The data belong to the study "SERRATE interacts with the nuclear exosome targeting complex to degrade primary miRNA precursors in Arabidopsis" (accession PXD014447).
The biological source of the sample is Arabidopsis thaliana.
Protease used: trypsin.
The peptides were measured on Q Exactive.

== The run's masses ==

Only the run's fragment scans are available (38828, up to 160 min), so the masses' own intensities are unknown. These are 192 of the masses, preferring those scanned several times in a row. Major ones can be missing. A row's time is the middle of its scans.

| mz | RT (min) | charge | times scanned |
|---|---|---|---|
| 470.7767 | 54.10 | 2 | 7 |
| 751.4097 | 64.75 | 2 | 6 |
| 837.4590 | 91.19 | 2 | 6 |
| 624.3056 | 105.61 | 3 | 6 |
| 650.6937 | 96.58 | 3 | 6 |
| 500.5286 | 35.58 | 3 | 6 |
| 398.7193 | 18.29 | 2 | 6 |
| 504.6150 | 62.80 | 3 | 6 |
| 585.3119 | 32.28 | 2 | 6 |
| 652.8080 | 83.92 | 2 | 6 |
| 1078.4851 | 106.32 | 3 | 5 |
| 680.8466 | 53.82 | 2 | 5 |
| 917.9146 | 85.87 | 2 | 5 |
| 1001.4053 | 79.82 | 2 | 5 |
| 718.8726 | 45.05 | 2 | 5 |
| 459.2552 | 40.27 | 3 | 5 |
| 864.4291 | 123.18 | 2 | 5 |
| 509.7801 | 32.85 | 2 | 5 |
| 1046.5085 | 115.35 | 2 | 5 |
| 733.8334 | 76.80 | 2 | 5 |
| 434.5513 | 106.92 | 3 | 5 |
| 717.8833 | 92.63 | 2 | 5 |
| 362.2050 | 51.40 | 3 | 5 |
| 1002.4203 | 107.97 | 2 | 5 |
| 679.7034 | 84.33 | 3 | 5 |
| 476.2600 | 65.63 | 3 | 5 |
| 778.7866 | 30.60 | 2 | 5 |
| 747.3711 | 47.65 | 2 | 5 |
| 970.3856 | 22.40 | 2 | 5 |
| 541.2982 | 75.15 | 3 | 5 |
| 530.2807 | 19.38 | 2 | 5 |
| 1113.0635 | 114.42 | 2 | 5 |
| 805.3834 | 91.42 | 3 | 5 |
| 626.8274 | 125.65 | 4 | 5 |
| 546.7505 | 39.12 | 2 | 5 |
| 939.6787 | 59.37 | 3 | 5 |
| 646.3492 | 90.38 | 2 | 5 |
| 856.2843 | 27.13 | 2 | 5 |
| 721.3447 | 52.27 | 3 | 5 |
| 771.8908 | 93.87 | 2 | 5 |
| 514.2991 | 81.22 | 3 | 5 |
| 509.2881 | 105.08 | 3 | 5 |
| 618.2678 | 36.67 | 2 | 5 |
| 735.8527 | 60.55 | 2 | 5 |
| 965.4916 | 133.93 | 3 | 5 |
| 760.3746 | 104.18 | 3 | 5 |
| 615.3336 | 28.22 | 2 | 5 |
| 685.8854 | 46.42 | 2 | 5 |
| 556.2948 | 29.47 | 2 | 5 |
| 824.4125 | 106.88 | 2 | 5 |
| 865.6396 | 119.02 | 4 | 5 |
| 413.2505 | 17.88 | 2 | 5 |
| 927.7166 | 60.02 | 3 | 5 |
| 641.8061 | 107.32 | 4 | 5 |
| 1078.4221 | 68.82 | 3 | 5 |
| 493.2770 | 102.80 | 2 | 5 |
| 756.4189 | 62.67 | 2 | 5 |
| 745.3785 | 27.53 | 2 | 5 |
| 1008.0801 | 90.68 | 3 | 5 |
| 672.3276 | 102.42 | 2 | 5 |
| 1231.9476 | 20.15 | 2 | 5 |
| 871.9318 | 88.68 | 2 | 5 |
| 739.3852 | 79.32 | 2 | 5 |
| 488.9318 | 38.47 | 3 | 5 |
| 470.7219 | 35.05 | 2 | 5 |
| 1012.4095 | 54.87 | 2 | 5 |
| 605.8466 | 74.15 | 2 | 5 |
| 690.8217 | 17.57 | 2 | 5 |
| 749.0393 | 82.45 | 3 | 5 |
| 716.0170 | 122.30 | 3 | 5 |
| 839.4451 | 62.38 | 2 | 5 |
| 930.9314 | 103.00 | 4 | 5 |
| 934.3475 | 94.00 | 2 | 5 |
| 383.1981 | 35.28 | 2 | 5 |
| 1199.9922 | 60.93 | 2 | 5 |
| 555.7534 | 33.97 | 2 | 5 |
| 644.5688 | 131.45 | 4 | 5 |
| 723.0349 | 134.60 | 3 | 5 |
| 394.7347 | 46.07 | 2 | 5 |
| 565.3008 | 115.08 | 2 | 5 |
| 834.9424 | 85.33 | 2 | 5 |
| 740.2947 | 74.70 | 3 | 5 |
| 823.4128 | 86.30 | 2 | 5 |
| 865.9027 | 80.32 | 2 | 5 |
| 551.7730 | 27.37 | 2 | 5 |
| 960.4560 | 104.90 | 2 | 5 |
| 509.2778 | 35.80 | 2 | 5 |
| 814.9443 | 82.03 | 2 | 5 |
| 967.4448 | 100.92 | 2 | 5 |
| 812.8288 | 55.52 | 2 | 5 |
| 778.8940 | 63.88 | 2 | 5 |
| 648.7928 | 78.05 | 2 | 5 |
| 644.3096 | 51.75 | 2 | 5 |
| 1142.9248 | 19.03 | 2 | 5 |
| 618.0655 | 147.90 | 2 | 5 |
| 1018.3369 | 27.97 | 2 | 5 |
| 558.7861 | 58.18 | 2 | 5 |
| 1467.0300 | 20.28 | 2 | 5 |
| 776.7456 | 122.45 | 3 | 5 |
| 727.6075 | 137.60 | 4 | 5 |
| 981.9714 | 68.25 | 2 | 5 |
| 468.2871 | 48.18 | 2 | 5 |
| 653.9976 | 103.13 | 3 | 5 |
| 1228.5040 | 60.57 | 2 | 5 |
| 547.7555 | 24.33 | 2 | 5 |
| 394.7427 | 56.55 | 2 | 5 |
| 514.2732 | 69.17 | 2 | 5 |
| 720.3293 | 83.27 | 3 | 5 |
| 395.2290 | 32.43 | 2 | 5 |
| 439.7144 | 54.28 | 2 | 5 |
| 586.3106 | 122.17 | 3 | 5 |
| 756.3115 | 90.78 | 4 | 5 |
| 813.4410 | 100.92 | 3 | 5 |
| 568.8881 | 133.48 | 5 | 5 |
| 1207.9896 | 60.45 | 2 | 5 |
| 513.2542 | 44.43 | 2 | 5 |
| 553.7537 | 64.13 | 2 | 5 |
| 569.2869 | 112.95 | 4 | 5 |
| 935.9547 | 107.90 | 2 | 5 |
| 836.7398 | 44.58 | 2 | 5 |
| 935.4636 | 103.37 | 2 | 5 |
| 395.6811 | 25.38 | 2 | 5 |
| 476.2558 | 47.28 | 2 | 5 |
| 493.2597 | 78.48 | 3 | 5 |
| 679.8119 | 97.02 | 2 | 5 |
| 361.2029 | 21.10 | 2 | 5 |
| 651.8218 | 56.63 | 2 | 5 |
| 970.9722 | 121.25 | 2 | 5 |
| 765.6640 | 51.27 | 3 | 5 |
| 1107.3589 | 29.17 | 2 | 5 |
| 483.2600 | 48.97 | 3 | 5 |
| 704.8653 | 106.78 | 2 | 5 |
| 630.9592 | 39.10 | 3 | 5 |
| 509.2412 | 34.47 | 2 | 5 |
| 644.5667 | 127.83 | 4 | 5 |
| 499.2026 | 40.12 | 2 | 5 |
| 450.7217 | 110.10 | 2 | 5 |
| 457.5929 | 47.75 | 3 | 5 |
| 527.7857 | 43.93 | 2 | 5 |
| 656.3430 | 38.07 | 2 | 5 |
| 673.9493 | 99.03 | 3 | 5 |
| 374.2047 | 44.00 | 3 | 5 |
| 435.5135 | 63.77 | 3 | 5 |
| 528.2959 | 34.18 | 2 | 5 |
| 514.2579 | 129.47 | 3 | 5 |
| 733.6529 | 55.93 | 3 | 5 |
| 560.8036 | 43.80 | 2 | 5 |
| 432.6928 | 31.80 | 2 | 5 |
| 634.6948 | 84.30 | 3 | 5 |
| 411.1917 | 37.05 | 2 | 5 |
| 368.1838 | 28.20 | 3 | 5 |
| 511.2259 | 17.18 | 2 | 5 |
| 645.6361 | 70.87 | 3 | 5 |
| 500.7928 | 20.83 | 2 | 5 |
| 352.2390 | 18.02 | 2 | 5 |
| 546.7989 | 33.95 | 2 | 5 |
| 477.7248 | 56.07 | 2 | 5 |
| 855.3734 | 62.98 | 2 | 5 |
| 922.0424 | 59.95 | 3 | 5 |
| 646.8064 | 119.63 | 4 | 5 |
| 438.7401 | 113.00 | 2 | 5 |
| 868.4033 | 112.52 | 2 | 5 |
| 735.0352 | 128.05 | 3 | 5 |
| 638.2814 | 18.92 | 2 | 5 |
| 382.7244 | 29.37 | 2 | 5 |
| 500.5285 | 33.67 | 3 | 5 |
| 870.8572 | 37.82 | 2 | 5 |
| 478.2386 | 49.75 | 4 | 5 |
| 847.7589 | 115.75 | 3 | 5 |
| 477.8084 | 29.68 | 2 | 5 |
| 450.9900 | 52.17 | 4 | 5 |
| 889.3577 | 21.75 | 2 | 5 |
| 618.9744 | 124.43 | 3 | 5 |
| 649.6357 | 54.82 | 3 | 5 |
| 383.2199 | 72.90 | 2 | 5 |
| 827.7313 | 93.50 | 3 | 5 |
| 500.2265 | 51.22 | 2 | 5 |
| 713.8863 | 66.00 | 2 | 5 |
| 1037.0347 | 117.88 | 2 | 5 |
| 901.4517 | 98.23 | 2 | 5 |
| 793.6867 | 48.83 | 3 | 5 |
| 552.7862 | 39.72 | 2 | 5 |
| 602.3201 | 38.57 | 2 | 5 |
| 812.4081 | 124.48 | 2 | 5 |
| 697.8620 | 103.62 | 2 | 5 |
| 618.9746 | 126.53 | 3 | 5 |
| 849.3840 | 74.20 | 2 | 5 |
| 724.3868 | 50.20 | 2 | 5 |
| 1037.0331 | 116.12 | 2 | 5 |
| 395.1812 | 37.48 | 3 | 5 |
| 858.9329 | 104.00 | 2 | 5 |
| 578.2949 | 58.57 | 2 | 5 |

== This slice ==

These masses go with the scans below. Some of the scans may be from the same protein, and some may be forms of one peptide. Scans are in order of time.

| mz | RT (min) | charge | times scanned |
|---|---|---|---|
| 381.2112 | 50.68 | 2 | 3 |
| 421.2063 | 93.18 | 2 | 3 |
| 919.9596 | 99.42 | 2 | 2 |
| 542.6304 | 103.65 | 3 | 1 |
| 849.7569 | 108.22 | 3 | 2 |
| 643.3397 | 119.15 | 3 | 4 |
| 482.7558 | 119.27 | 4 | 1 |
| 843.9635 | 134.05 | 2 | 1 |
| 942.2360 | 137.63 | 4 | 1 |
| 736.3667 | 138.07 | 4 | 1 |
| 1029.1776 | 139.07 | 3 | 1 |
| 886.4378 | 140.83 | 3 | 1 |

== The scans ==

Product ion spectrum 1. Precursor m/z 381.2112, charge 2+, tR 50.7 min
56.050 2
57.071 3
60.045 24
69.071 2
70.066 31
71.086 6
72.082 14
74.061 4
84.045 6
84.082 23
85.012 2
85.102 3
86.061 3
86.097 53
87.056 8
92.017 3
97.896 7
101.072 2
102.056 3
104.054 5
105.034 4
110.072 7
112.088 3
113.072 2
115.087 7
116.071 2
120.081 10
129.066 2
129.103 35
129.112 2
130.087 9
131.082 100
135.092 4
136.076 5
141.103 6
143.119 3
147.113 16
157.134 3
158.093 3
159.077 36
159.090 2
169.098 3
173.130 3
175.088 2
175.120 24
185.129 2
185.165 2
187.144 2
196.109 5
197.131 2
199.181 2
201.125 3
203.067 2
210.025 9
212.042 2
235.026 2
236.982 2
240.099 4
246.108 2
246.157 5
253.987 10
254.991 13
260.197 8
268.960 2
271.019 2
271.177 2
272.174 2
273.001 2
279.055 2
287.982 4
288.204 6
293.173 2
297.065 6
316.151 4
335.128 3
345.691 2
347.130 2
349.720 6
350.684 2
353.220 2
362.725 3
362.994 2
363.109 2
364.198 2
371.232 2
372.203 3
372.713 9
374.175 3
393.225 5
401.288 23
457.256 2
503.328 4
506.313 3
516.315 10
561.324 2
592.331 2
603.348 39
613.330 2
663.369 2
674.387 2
Fragment ions: {"y1": 175.120, "y2": 288.204, "y3": 401.288, "y4": 516.315, "y5": 603.348, "y6": 674.387, "b2": 159.077, "b3": 246.108, "y1-NH3": 158.093, "y2-NH3": 271.177, "y5-H2O++": 293.173, "a1": 60.045, "a2": 131.082, "precursor-H2O++": 372.203, "internal-SD": 203.067, "internal-SDL": 316.151, "imm. L/I": 86.097, "imm. R-NH3": 112.088, "imm. R": 129.112}
Putative IDs: {"SASDLLR": "very strong"}
Source protein: Mediator of RNA polymerase II transcription subunit 14 (MED14, Q9SR02) (or a close relative)

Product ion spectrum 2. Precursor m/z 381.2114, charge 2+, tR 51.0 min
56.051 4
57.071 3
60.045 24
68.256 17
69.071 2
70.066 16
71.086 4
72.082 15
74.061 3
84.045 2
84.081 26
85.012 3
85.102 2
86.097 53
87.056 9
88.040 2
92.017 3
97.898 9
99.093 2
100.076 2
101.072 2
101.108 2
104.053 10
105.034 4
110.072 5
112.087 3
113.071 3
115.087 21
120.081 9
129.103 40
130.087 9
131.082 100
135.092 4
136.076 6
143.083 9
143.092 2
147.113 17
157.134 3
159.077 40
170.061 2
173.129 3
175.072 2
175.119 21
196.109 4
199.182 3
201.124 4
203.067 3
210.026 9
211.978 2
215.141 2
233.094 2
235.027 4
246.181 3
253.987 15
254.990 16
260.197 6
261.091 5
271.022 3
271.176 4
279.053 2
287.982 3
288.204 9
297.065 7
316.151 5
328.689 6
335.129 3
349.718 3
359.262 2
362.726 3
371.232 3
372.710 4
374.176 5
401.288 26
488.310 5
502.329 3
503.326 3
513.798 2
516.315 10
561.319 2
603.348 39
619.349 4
Same precursor as scan 1 and at about the same time. Shared peaks include that scan's b2, y1, y2, y3, y4 and y5.
Fragment ions: {"y1": 175.119, "y2": 288.204, "y3": 401.288, "y4": 516.315, "y5": 603.348, "b2": 159.077, "y2-NH3": 271.176, "y6-H2O++": 328.689, "a1": 60.045, "a2": 131.082, "internal-SD-CO": 175.072, "internal-SD": 203.067, "internal-SDL": 316.151, "imm. L/I": 86.097, "imm. D": 88.040, "imm. R-NH3": 112.087}
Putative IDs: {"SASDLLR": "strong"}
Source protein: Mediator of RNA polymerase II transcription subunit 14 (MED14, Q9SR02) (or a close relative)

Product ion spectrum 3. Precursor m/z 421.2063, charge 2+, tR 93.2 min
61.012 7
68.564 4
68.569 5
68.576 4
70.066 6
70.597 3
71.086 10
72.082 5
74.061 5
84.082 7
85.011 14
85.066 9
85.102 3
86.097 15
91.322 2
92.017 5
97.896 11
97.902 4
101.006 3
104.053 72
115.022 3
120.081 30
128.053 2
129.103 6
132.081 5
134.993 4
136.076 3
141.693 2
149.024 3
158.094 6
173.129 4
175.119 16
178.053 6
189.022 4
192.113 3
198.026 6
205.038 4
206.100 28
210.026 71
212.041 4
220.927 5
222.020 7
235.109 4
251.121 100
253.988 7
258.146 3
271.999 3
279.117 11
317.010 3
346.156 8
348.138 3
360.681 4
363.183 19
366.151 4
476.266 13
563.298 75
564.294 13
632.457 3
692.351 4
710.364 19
Fragment ions: {"y1": 175.119, "y3": 363.183, "y4": 476.266, "y5": 563.298, "y6": 710.364, "b2": 279.117, "b3": 366.151, "y1-NH3": 158.094, "y3-NH3": 346.156, "y6-H2O": 692.351, "b3-H2O": 348.138, "a2": 251.121, "internal-FS": 235.109, "internal-SLG": 258.146, "imm. L/I": 86.097, "imm. M": 104.053, "imm. F": 120.081}
Putative IDs: {"MFSLGMR": "very strong"}
Source protein: Mediator of RNA polymerase II transcription subunit 14 (MED14, Q9SR02)

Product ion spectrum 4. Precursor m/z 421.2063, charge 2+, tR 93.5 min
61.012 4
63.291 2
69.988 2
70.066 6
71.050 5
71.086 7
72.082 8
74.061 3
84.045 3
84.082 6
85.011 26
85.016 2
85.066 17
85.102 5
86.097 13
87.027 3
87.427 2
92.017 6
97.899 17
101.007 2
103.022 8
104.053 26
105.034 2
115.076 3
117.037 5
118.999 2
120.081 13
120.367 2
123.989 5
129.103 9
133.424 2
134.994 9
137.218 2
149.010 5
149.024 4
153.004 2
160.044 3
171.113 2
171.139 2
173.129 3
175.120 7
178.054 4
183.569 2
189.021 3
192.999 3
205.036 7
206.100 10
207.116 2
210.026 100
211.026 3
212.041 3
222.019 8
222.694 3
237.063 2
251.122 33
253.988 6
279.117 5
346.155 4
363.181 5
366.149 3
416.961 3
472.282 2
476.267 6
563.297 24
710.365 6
Same precursor as scan 3 and at about the same time. Recurring here: that scan's b2, b3, y1, y3, y4, y5 and y6.
Fragment ions: {"y1": 175.120, "y3": 363.181, "y4": 476.267, "y5": 563.297, "y6": 710.365, "b2": 279.117, "b3": 366.149, "y3-NH3": 346.155, "a2": 251.122, "imm. L/I": 86.097, "imm. M": 104.053, "imm. F": 120.081}
Putative IDs: {"MFSLGMR": "very strong"}
Source protein: Mediator of RNA polymerase II transcription subunit 14 (MED14, Q9SR02)

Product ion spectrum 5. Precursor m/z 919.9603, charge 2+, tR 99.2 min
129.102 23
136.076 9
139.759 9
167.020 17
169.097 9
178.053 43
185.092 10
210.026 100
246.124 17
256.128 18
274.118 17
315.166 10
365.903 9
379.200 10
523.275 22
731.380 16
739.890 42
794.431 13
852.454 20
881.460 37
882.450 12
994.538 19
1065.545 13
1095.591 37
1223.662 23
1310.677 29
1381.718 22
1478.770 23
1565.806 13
Fragment ions: {"y5": 523.275, "y8": 794.431, "y9": 881.460, "y10": 994.538, "y11": 1095.591, "y12": 1223.662, "y13": 1310.677, "y14": 1381.718, "y15": 1478.770, "y15++": 739.890, "y16": 1565.806, "b2": 274.118, "y1-H2O": 129.102, "y15-NH3++": 731.380, "a2": 246.124, "internal-PA": 169.097, "internal-SP": 185.092, "internal-SPA": 256.128}
Putative IDs: {"SWSPASQTLSTAVSTSTK": "very strong"}
Source protein: Mediator of RNA polymerase II transcription subunit 14 (MED14, Q9SR02)

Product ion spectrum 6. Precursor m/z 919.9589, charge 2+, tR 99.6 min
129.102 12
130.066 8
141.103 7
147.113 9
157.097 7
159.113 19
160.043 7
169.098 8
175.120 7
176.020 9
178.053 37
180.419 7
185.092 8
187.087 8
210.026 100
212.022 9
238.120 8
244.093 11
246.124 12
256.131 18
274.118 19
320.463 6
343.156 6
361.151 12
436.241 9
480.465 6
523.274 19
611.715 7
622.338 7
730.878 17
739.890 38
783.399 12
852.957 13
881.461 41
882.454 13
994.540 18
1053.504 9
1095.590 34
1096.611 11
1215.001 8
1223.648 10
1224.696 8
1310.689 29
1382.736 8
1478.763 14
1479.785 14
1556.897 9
Same precursor as scan 5 and at about the same time. Shared peaks include scan 5's y5, y9, y10, y11, y12, y13, y15 and y15++.
Fragment ions: {"y1": 147.113, "y4": 436.241, "y5": 523.274, "y6": 622.338, "y9": 881.461, "y10": 994.540, "y11": 1095.590, "y12": 1223.648, "y13": 1310.689, "y15": 1478.763, "y15++": 739.890, "y16++": 783.399, "b2": 274.118, "b3": 361.151, "y1-H2O": 129.102, "y15-H2O++": 730.878, "a2": 246.124, "internal-PA-CO": 141.103, "internal-SP-CO": 157.097, "internal-PA": 169.098, "internal-SP": 185.092, "internal-SPA-H2O": 238.120, "internal-SPA": 256.131}
Putative IDs: {"SWSPASQTLSTAVSTSTK": "very strong"}
Source protein: Mediator of RNA polymerase II transcription subunit 14 (MED14, Q9SR02)

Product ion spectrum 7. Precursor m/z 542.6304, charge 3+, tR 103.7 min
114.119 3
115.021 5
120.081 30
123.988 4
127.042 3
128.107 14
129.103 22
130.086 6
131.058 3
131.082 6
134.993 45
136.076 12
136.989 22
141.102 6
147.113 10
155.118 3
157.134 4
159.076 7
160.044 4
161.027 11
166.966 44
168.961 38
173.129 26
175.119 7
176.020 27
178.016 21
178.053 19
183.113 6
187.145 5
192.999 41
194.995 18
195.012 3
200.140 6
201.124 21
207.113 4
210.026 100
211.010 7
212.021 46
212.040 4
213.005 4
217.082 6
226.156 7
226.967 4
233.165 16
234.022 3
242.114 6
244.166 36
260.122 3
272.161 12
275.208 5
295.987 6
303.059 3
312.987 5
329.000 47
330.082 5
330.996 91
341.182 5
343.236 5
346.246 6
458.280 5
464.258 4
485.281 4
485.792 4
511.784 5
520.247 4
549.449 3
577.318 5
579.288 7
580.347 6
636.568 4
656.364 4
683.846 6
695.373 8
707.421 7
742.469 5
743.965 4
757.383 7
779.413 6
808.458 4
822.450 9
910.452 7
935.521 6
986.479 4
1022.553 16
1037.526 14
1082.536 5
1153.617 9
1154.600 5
Fragment ions: {"y1": 147.113, "y2": 244.166, "y3": 343.236, "y7": 707.421, "y8": 822.450, "y9": 935.521, "y10": 1022.553, "y10++": 511.784, "y11": 1153.617, "b2": 201.124, "y1-H2O": 129.103, "y1-NH3": 130.086, "y2-H2O": 226.156, "b2-H2O": 183.113, "b4-H2O": 341.182, "a2": 173.129}
Putative IDs: {"VTSALMSIDGHGLVPK picked at isotope +1": "strong"}
Source protein: Mediator of RNA polymerase II transcription subunit 14 (MED14, Q9SR02)

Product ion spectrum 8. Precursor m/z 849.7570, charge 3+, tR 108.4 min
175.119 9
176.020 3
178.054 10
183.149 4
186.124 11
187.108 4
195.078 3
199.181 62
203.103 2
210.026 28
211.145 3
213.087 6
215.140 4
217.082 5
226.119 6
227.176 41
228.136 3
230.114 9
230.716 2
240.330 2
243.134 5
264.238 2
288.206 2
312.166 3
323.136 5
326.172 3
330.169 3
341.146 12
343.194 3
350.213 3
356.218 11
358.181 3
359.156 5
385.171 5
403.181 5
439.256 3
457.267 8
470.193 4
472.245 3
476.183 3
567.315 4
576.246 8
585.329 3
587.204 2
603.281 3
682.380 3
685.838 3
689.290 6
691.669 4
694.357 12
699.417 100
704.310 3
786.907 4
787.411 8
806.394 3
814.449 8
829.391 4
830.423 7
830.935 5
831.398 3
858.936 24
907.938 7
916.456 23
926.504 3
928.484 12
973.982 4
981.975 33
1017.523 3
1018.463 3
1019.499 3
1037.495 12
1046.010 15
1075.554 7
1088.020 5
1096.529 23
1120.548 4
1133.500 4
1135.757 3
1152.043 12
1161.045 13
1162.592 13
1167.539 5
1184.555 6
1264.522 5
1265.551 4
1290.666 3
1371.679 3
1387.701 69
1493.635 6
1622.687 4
Fragment ions: {"y1": 175.119, "y2": 288.206, "y6": 699.417, "y6++": 350.213, "y7": 814.449, "y8": 928.484, "y9": 1075.554, "y10": 1162.592, "y11": 1290.666, "y12": 1387.701, "y12++": 694.357, "y14++": 786.907, "y15++": 830.423, "y16++": 858.936, "y17++": 916.456, "y18++": 981.975, "y19++": 1046.010, "y20++": 1096.529, "y21++": 1161.045, "b2": 227.176, "b3": 356.218, "b4": 457.267, "b5": 585.329, "b7": 831.398, "y6-NH3": 682.380, "y12-NH3++": 685.838, "y17-NH3++": 907.938, "y19-NH3++": 1037.495, "y20-NH3++": 1088.020, "y21-H2O++": 1152.043, "b4-H2O": 439.256, "b5-H2O": 567.315, "a2": 199.181, "internal-GK": 186.124, "internal-DP": 213.087, "internal-LE-CO": 215.140, "internal-PQ": 226.119, "internal-NI": 228.136, "internal-TQ": 230.114, "internal-LE": 243.134, "internal-ETQ-H2O": 341.146, "internal-ETQ": 359.156, "internal-LETQ": 472.245, "internal-TQMD": 476.183, "internal-PQSFND": 689.290}
Putative IDs: {"LLETQMDGSGKPQSFNDPSNILR": "very strong"}
Source protein: Mediator of RNA polymerase II transcription subunit 14 (MED14, Q9SR02)

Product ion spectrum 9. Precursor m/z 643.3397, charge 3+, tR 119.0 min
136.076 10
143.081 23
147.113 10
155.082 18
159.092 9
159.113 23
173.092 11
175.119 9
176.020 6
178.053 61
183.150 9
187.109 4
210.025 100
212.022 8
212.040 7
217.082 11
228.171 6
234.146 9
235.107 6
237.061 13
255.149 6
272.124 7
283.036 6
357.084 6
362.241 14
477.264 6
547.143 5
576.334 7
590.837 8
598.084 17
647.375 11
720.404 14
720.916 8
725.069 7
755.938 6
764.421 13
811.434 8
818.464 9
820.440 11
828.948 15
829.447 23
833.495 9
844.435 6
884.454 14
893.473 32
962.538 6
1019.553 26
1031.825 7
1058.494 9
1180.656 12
Fragment ions: {"y1": 147.113, "y2": 234.146, "y3": 362.241, "y4": 477.264, "y5": 576.334, "y7": 818.464, "y10": 1180.656, "y10++": 590.837, "y11++": 647.375, "y12++": 720.916, "y13++": 764.421, "y14++": 828.948, "y15++": 893.473, "b2": 143.081, "b3": 272.124, "y14-NH3++": 820.440, "y15-H2O++": 884.454, "y14++ isotope": 829.447}
Putative IDs: {"AAEESFLSFKELVDKSK": "very strong"}
Source protein: Mediator of RNA polymerase II transcription subunit 14 (MED14, Q9SR02)

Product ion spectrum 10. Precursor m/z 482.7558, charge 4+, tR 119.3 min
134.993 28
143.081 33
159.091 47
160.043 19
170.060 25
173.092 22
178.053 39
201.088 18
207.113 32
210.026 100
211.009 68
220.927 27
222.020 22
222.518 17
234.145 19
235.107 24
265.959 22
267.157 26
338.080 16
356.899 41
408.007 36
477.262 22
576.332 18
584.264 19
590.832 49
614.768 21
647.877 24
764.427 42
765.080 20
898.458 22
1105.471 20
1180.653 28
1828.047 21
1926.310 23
Same neutral mass as scan 9, in a different charge state and at about the same time. Shared peaks include that scan's b2, y2, y4, y5, y10, y10++ and y13++.
Fragment ions: {"y2": 234.145, "y4": 477.262, "y5": 576.332, "y10": 1180.653, "y10++": 590.832, "y13++": 764.427, "b2": 143.081}
Putative IDs: {"AAEESFLSFKELVDKSK": "strong"}
Source protein: Mediator of RNA polymerase II transcription subunit 14 (MED14, Q9SR02)

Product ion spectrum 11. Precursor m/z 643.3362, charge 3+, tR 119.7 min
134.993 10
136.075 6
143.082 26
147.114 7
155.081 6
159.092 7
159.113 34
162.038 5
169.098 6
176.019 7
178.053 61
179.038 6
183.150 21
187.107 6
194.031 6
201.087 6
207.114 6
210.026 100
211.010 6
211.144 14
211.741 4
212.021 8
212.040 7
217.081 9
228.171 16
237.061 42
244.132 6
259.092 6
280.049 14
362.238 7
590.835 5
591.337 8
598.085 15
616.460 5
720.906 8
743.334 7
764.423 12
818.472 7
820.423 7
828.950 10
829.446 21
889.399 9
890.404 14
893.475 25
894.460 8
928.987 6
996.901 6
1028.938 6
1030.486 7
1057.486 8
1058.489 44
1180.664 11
The same neutral mass as scan 10, in a different charge state and at about the same time. The peaks in common include scan 10's b2, y10, y10++ and y13++.
Fragment ions: {"y1": 147.114, "y3": 362.238, "y7": 818.472, "y10": 1180.664, "y10++": 590.835, "y12++": 720.906, "y13++": 764.423, "y14++": 828.950, "y15++": 893.475, "y16++": 928.987, "b2": 143.082, "y14-NH3++": 820.423, "a3": 244.132}
Putative IDs: {"AAEESFLSFKELVDKSK": "very strong"}
Source protein: Mediator of RNA polymerase II transcription subunit 14 (MED14, Q9SR02)

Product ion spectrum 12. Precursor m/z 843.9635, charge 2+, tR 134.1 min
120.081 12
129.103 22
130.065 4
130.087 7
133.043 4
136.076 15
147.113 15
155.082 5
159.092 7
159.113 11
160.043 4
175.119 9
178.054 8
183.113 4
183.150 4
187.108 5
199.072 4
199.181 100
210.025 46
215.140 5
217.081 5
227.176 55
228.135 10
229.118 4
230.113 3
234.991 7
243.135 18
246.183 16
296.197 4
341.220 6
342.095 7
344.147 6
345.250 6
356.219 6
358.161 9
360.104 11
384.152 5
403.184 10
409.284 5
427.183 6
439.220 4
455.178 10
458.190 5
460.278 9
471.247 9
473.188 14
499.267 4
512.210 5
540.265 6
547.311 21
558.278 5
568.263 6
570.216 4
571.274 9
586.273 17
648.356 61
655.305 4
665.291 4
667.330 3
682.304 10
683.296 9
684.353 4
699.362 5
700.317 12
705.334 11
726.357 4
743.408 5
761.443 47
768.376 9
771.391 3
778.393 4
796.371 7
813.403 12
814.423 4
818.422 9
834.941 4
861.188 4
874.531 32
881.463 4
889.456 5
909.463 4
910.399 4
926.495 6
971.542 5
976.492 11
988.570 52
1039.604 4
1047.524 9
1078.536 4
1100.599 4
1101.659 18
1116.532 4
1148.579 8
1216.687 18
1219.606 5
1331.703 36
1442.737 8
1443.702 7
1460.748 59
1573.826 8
Fragment ions: {"y1": 147.113, "y2": 246.183, "y3": 345.250, "y4": 460.278, "y5": 547.311, "y6": 648.356, "y7": 761.443, "y8": 874.531, "y9": 988.570, "y10": 1101.659, "y11": 1216.687, "y12": 1331.703, "y13": 1460.748, "y14": 1573.826, "b2": 227.176, "b3": 356.219, "b4": 471.247, "b5": 586.273, "b6": 699.362, "b7": 813.403, "b8": 926.495, "y1-H2O": 129.103, "y1-NH3": 130.087, "y9-NH3": 971.542, "y13-H2O": 1442.737, "b5-H2O": 568.263, "b7-NH3": 796.371, "b8-NH3": 909.463, "a2": 199.181, "a5": 558.278, "internal-IT": 215.140, "internal-LN": 228.135, "internal-DL": 229.118, "internal-LE": 243.135, "internal-LNL": 341.220, "internal-EDD-H2O": 342.095, "internal-DDL": 344.147, "internal-LED": 358.161, "internal-EDD": 360.104, "internal-TSDV": 403.184, "internal-DDLN": 458.190, "internal-LEDD": 473.188}
Putative IDs: {"ILEDDLNLITSDVVK": "very strong"}
Source protein: Mediator of RNA polymerase II transcription subunit 14 (MED14, Q9SR02)

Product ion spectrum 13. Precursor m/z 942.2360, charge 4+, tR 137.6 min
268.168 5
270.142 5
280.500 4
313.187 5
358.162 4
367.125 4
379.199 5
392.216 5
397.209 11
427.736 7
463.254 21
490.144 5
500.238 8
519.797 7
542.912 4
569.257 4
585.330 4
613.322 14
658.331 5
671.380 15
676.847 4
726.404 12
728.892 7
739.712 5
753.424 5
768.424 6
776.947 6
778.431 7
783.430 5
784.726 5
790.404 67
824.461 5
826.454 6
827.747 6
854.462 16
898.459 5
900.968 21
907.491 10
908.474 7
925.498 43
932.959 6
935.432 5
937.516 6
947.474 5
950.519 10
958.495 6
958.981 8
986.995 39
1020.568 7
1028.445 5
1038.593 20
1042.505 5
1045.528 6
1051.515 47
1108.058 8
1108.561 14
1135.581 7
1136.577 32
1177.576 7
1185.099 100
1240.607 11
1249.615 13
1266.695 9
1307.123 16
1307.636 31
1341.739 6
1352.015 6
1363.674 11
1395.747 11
Fragment ions: {"y11": 1341.739, "y11++": 671.380, "y12++": 728.892, "y13++": 778.431, "y15++": 900.968, "y16++": 958.495, "y17++": 986.995, "y17+++": 658.331, "y18++": 1051.515, "y19++": 1108.058, "y20++": 1136.577, "y21++": 1185.099, "y21+++": 790.404, "y22++": 1249.615, "y23++": 1307.123, "y24++": 1363.674, "b5": 500.238, "b6": 613.322, "b7": 726.404, "b8": 854.462, "b9": 925.498, "b10": 1038.593, "b12": 1266.695, "b13": 1395.747, "y7-NH3": 824.461, "y18-H2O++": 1042.505, "y22-H2O++": 1240.607, "b9-H2O": 907.491, "b9-NH3": 908.474, "b10-H2O": 1020.568, "a6": 585.330, "internal-PGI": 268.168, "internal-LQA": 313.187, "internal-LDE": 358.162, "internal-EPGI": 397.209, "internal-PGIEGD": 569.257, "y19++ isotope": 1108.561, "y23++ isotope": 1307.636}
Putative IDs: {"TPSDVILQALLDEPGIEGDNMVDSKERVEPEVLR picked at isotope +2": "very strong"}
Source protein: Mediator of RNA polymerase II transcription subunit 14 (MED14, Q9SR02)

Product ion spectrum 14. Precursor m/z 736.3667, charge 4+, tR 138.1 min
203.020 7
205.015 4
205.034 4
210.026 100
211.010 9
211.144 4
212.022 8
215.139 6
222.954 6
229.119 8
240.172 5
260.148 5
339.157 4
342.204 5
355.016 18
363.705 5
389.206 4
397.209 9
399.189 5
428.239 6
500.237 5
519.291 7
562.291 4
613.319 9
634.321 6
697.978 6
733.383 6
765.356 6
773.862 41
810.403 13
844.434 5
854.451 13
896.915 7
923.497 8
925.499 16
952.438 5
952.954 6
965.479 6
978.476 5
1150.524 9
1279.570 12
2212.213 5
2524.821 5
Fragment ions: {"y4": 519.291, "y4++": 260.148, "y5": 634.321, "y6": 733.383, "y8": 978.476, "y10": 1150.524, "y11": 1279.570, "y14++": 773.862, "y17++": 952.438, "b5": 500.237, "b6": 613.319, "b8": 854.451, "b9": 925.499, "y14-NH3++": 765.356, "internal-LLD": 342.204, "internal-EPGI": 397.209, "internal-PSDV": 399.189}
Putative IDs: {"TPSDVILQALLDEPGIEGDNMVDSKER picked at isotope +1": "strong"}
Source protein: Mediator of RNA polymerase II transcription subunit 14 (MED14, Q9SR02)

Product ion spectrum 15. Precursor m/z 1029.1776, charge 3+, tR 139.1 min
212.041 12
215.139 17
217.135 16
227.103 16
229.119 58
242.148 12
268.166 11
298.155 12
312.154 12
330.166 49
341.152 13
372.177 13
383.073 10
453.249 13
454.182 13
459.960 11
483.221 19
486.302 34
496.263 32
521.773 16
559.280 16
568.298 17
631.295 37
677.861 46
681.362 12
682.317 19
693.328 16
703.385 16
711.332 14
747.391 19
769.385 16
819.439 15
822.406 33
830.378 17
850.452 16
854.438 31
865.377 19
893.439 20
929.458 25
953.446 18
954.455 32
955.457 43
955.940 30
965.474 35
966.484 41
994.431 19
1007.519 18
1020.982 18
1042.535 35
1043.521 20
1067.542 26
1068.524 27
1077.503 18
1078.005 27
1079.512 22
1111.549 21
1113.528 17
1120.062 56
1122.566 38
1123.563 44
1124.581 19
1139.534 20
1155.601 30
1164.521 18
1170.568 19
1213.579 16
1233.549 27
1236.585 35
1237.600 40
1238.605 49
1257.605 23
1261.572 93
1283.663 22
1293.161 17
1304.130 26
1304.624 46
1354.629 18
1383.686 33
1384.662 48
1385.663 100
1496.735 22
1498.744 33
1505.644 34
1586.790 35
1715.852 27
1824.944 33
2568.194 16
Fragment ions: {"y6": 693.328, "y8": 865.377, "y9": 994.431, "y11": 1164.521, "y12": 1261.572, "y12++": 631.295, "y14": 1505.644, "b7": 830.378, "b8": 929.458, "b9": 1042.535, "b9++": 521.773, "b10": 1155.601, "b11": 1283.663, "b12++": 677.861, "b16": 1824.944, "y21-NH3++": 1120.062, "internal-PGI": 268.166}
Putative IDs: {"IC[Carbamidomethyl]RTPSDVILQALLDEPGIEGDNMVDSK": "strong"}
Source protein: Mediator of RNA polymerase II transcription subunit 14 (MED14, Q9SR02)

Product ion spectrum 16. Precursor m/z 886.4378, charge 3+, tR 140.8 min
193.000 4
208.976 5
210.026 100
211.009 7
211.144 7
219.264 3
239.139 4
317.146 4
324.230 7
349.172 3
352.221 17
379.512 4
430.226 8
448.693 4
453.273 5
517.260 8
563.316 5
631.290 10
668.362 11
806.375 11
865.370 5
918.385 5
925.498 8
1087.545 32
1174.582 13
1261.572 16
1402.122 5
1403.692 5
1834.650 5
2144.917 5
Fragment ions: {"y3": 349.172, "y8": 865.370, "y12": 1261.572, "y12++": 631.290, "b9": 925.498, "y4-H2O": 430.226}
Putative IDs: {"TPSDVILQALLDEPGIEGDNMVDSK picked at isotope +1": "weak"}
Source protein: Mediator of RNA polymerase II transcription subunit 14 (MED14, Q9SR02), if the peptide is right

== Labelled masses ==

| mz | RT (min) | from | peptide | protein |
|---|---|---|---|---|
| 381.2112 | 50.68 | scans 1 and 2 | SASDLLR | MED14 (or a close relative) |
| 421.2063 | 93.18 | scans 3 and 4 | MFSLGMR | MED14 |
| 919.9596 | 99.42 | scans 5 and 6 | SWSPASQTLSTAVSTSTK | MED14 |
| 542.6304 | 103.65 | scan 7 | VTSALMSIDGHGLVPK picked at isotope +1 | MED14 |
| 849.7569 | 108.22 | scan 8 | LLETQMDGSGKPQSFNDPSNILR | MED14 |
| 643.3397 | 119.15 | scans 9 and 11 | AAEESFLSFKELVDKSK | MED14 |
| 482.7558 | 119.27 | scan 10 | AAEESFLSFKELVDKSK | MED14 |
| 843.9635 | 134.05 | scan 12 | ILEDDLNLITSDVVK | MED14 |
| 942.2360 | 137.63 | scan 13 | TPSDVILQALLDEPGIEGDNMVDSKERVEPEVLR picked at isotope +2 | MED14 |
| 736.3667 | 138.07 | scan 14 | TPSDVILQALLDEPGIEGDNMVDSKER picked at isotope +1 | MED14 |
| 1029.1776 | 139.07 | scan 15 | IC[Carbamidomethyl]RTPSDVILQALLDEPGIEGDNMVDSK | MED14 |
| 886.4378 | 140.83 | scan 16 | TPSDVILQALLDEPGIEGDNMVDSK picked at isotope +1 (uncertain) | MED14, if the peptide is right |

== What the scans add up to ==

- Scans 1, 2, 3, 4, 5, 6, 7, 8, 9, 10, 11, 12, 13, 14 and 15: 10 peptides of Mediator of RNA polymerase II transcription subunit 14 (MED14, Q9SR02). These scans cover residues 18-34, 393-429, 552-574, 585-599, 649-664, 780-786, 817-834 and 1002-1008 of its 1703 residues. 1 of the peptides could also come from a close relative. Scan 16 may belong here too.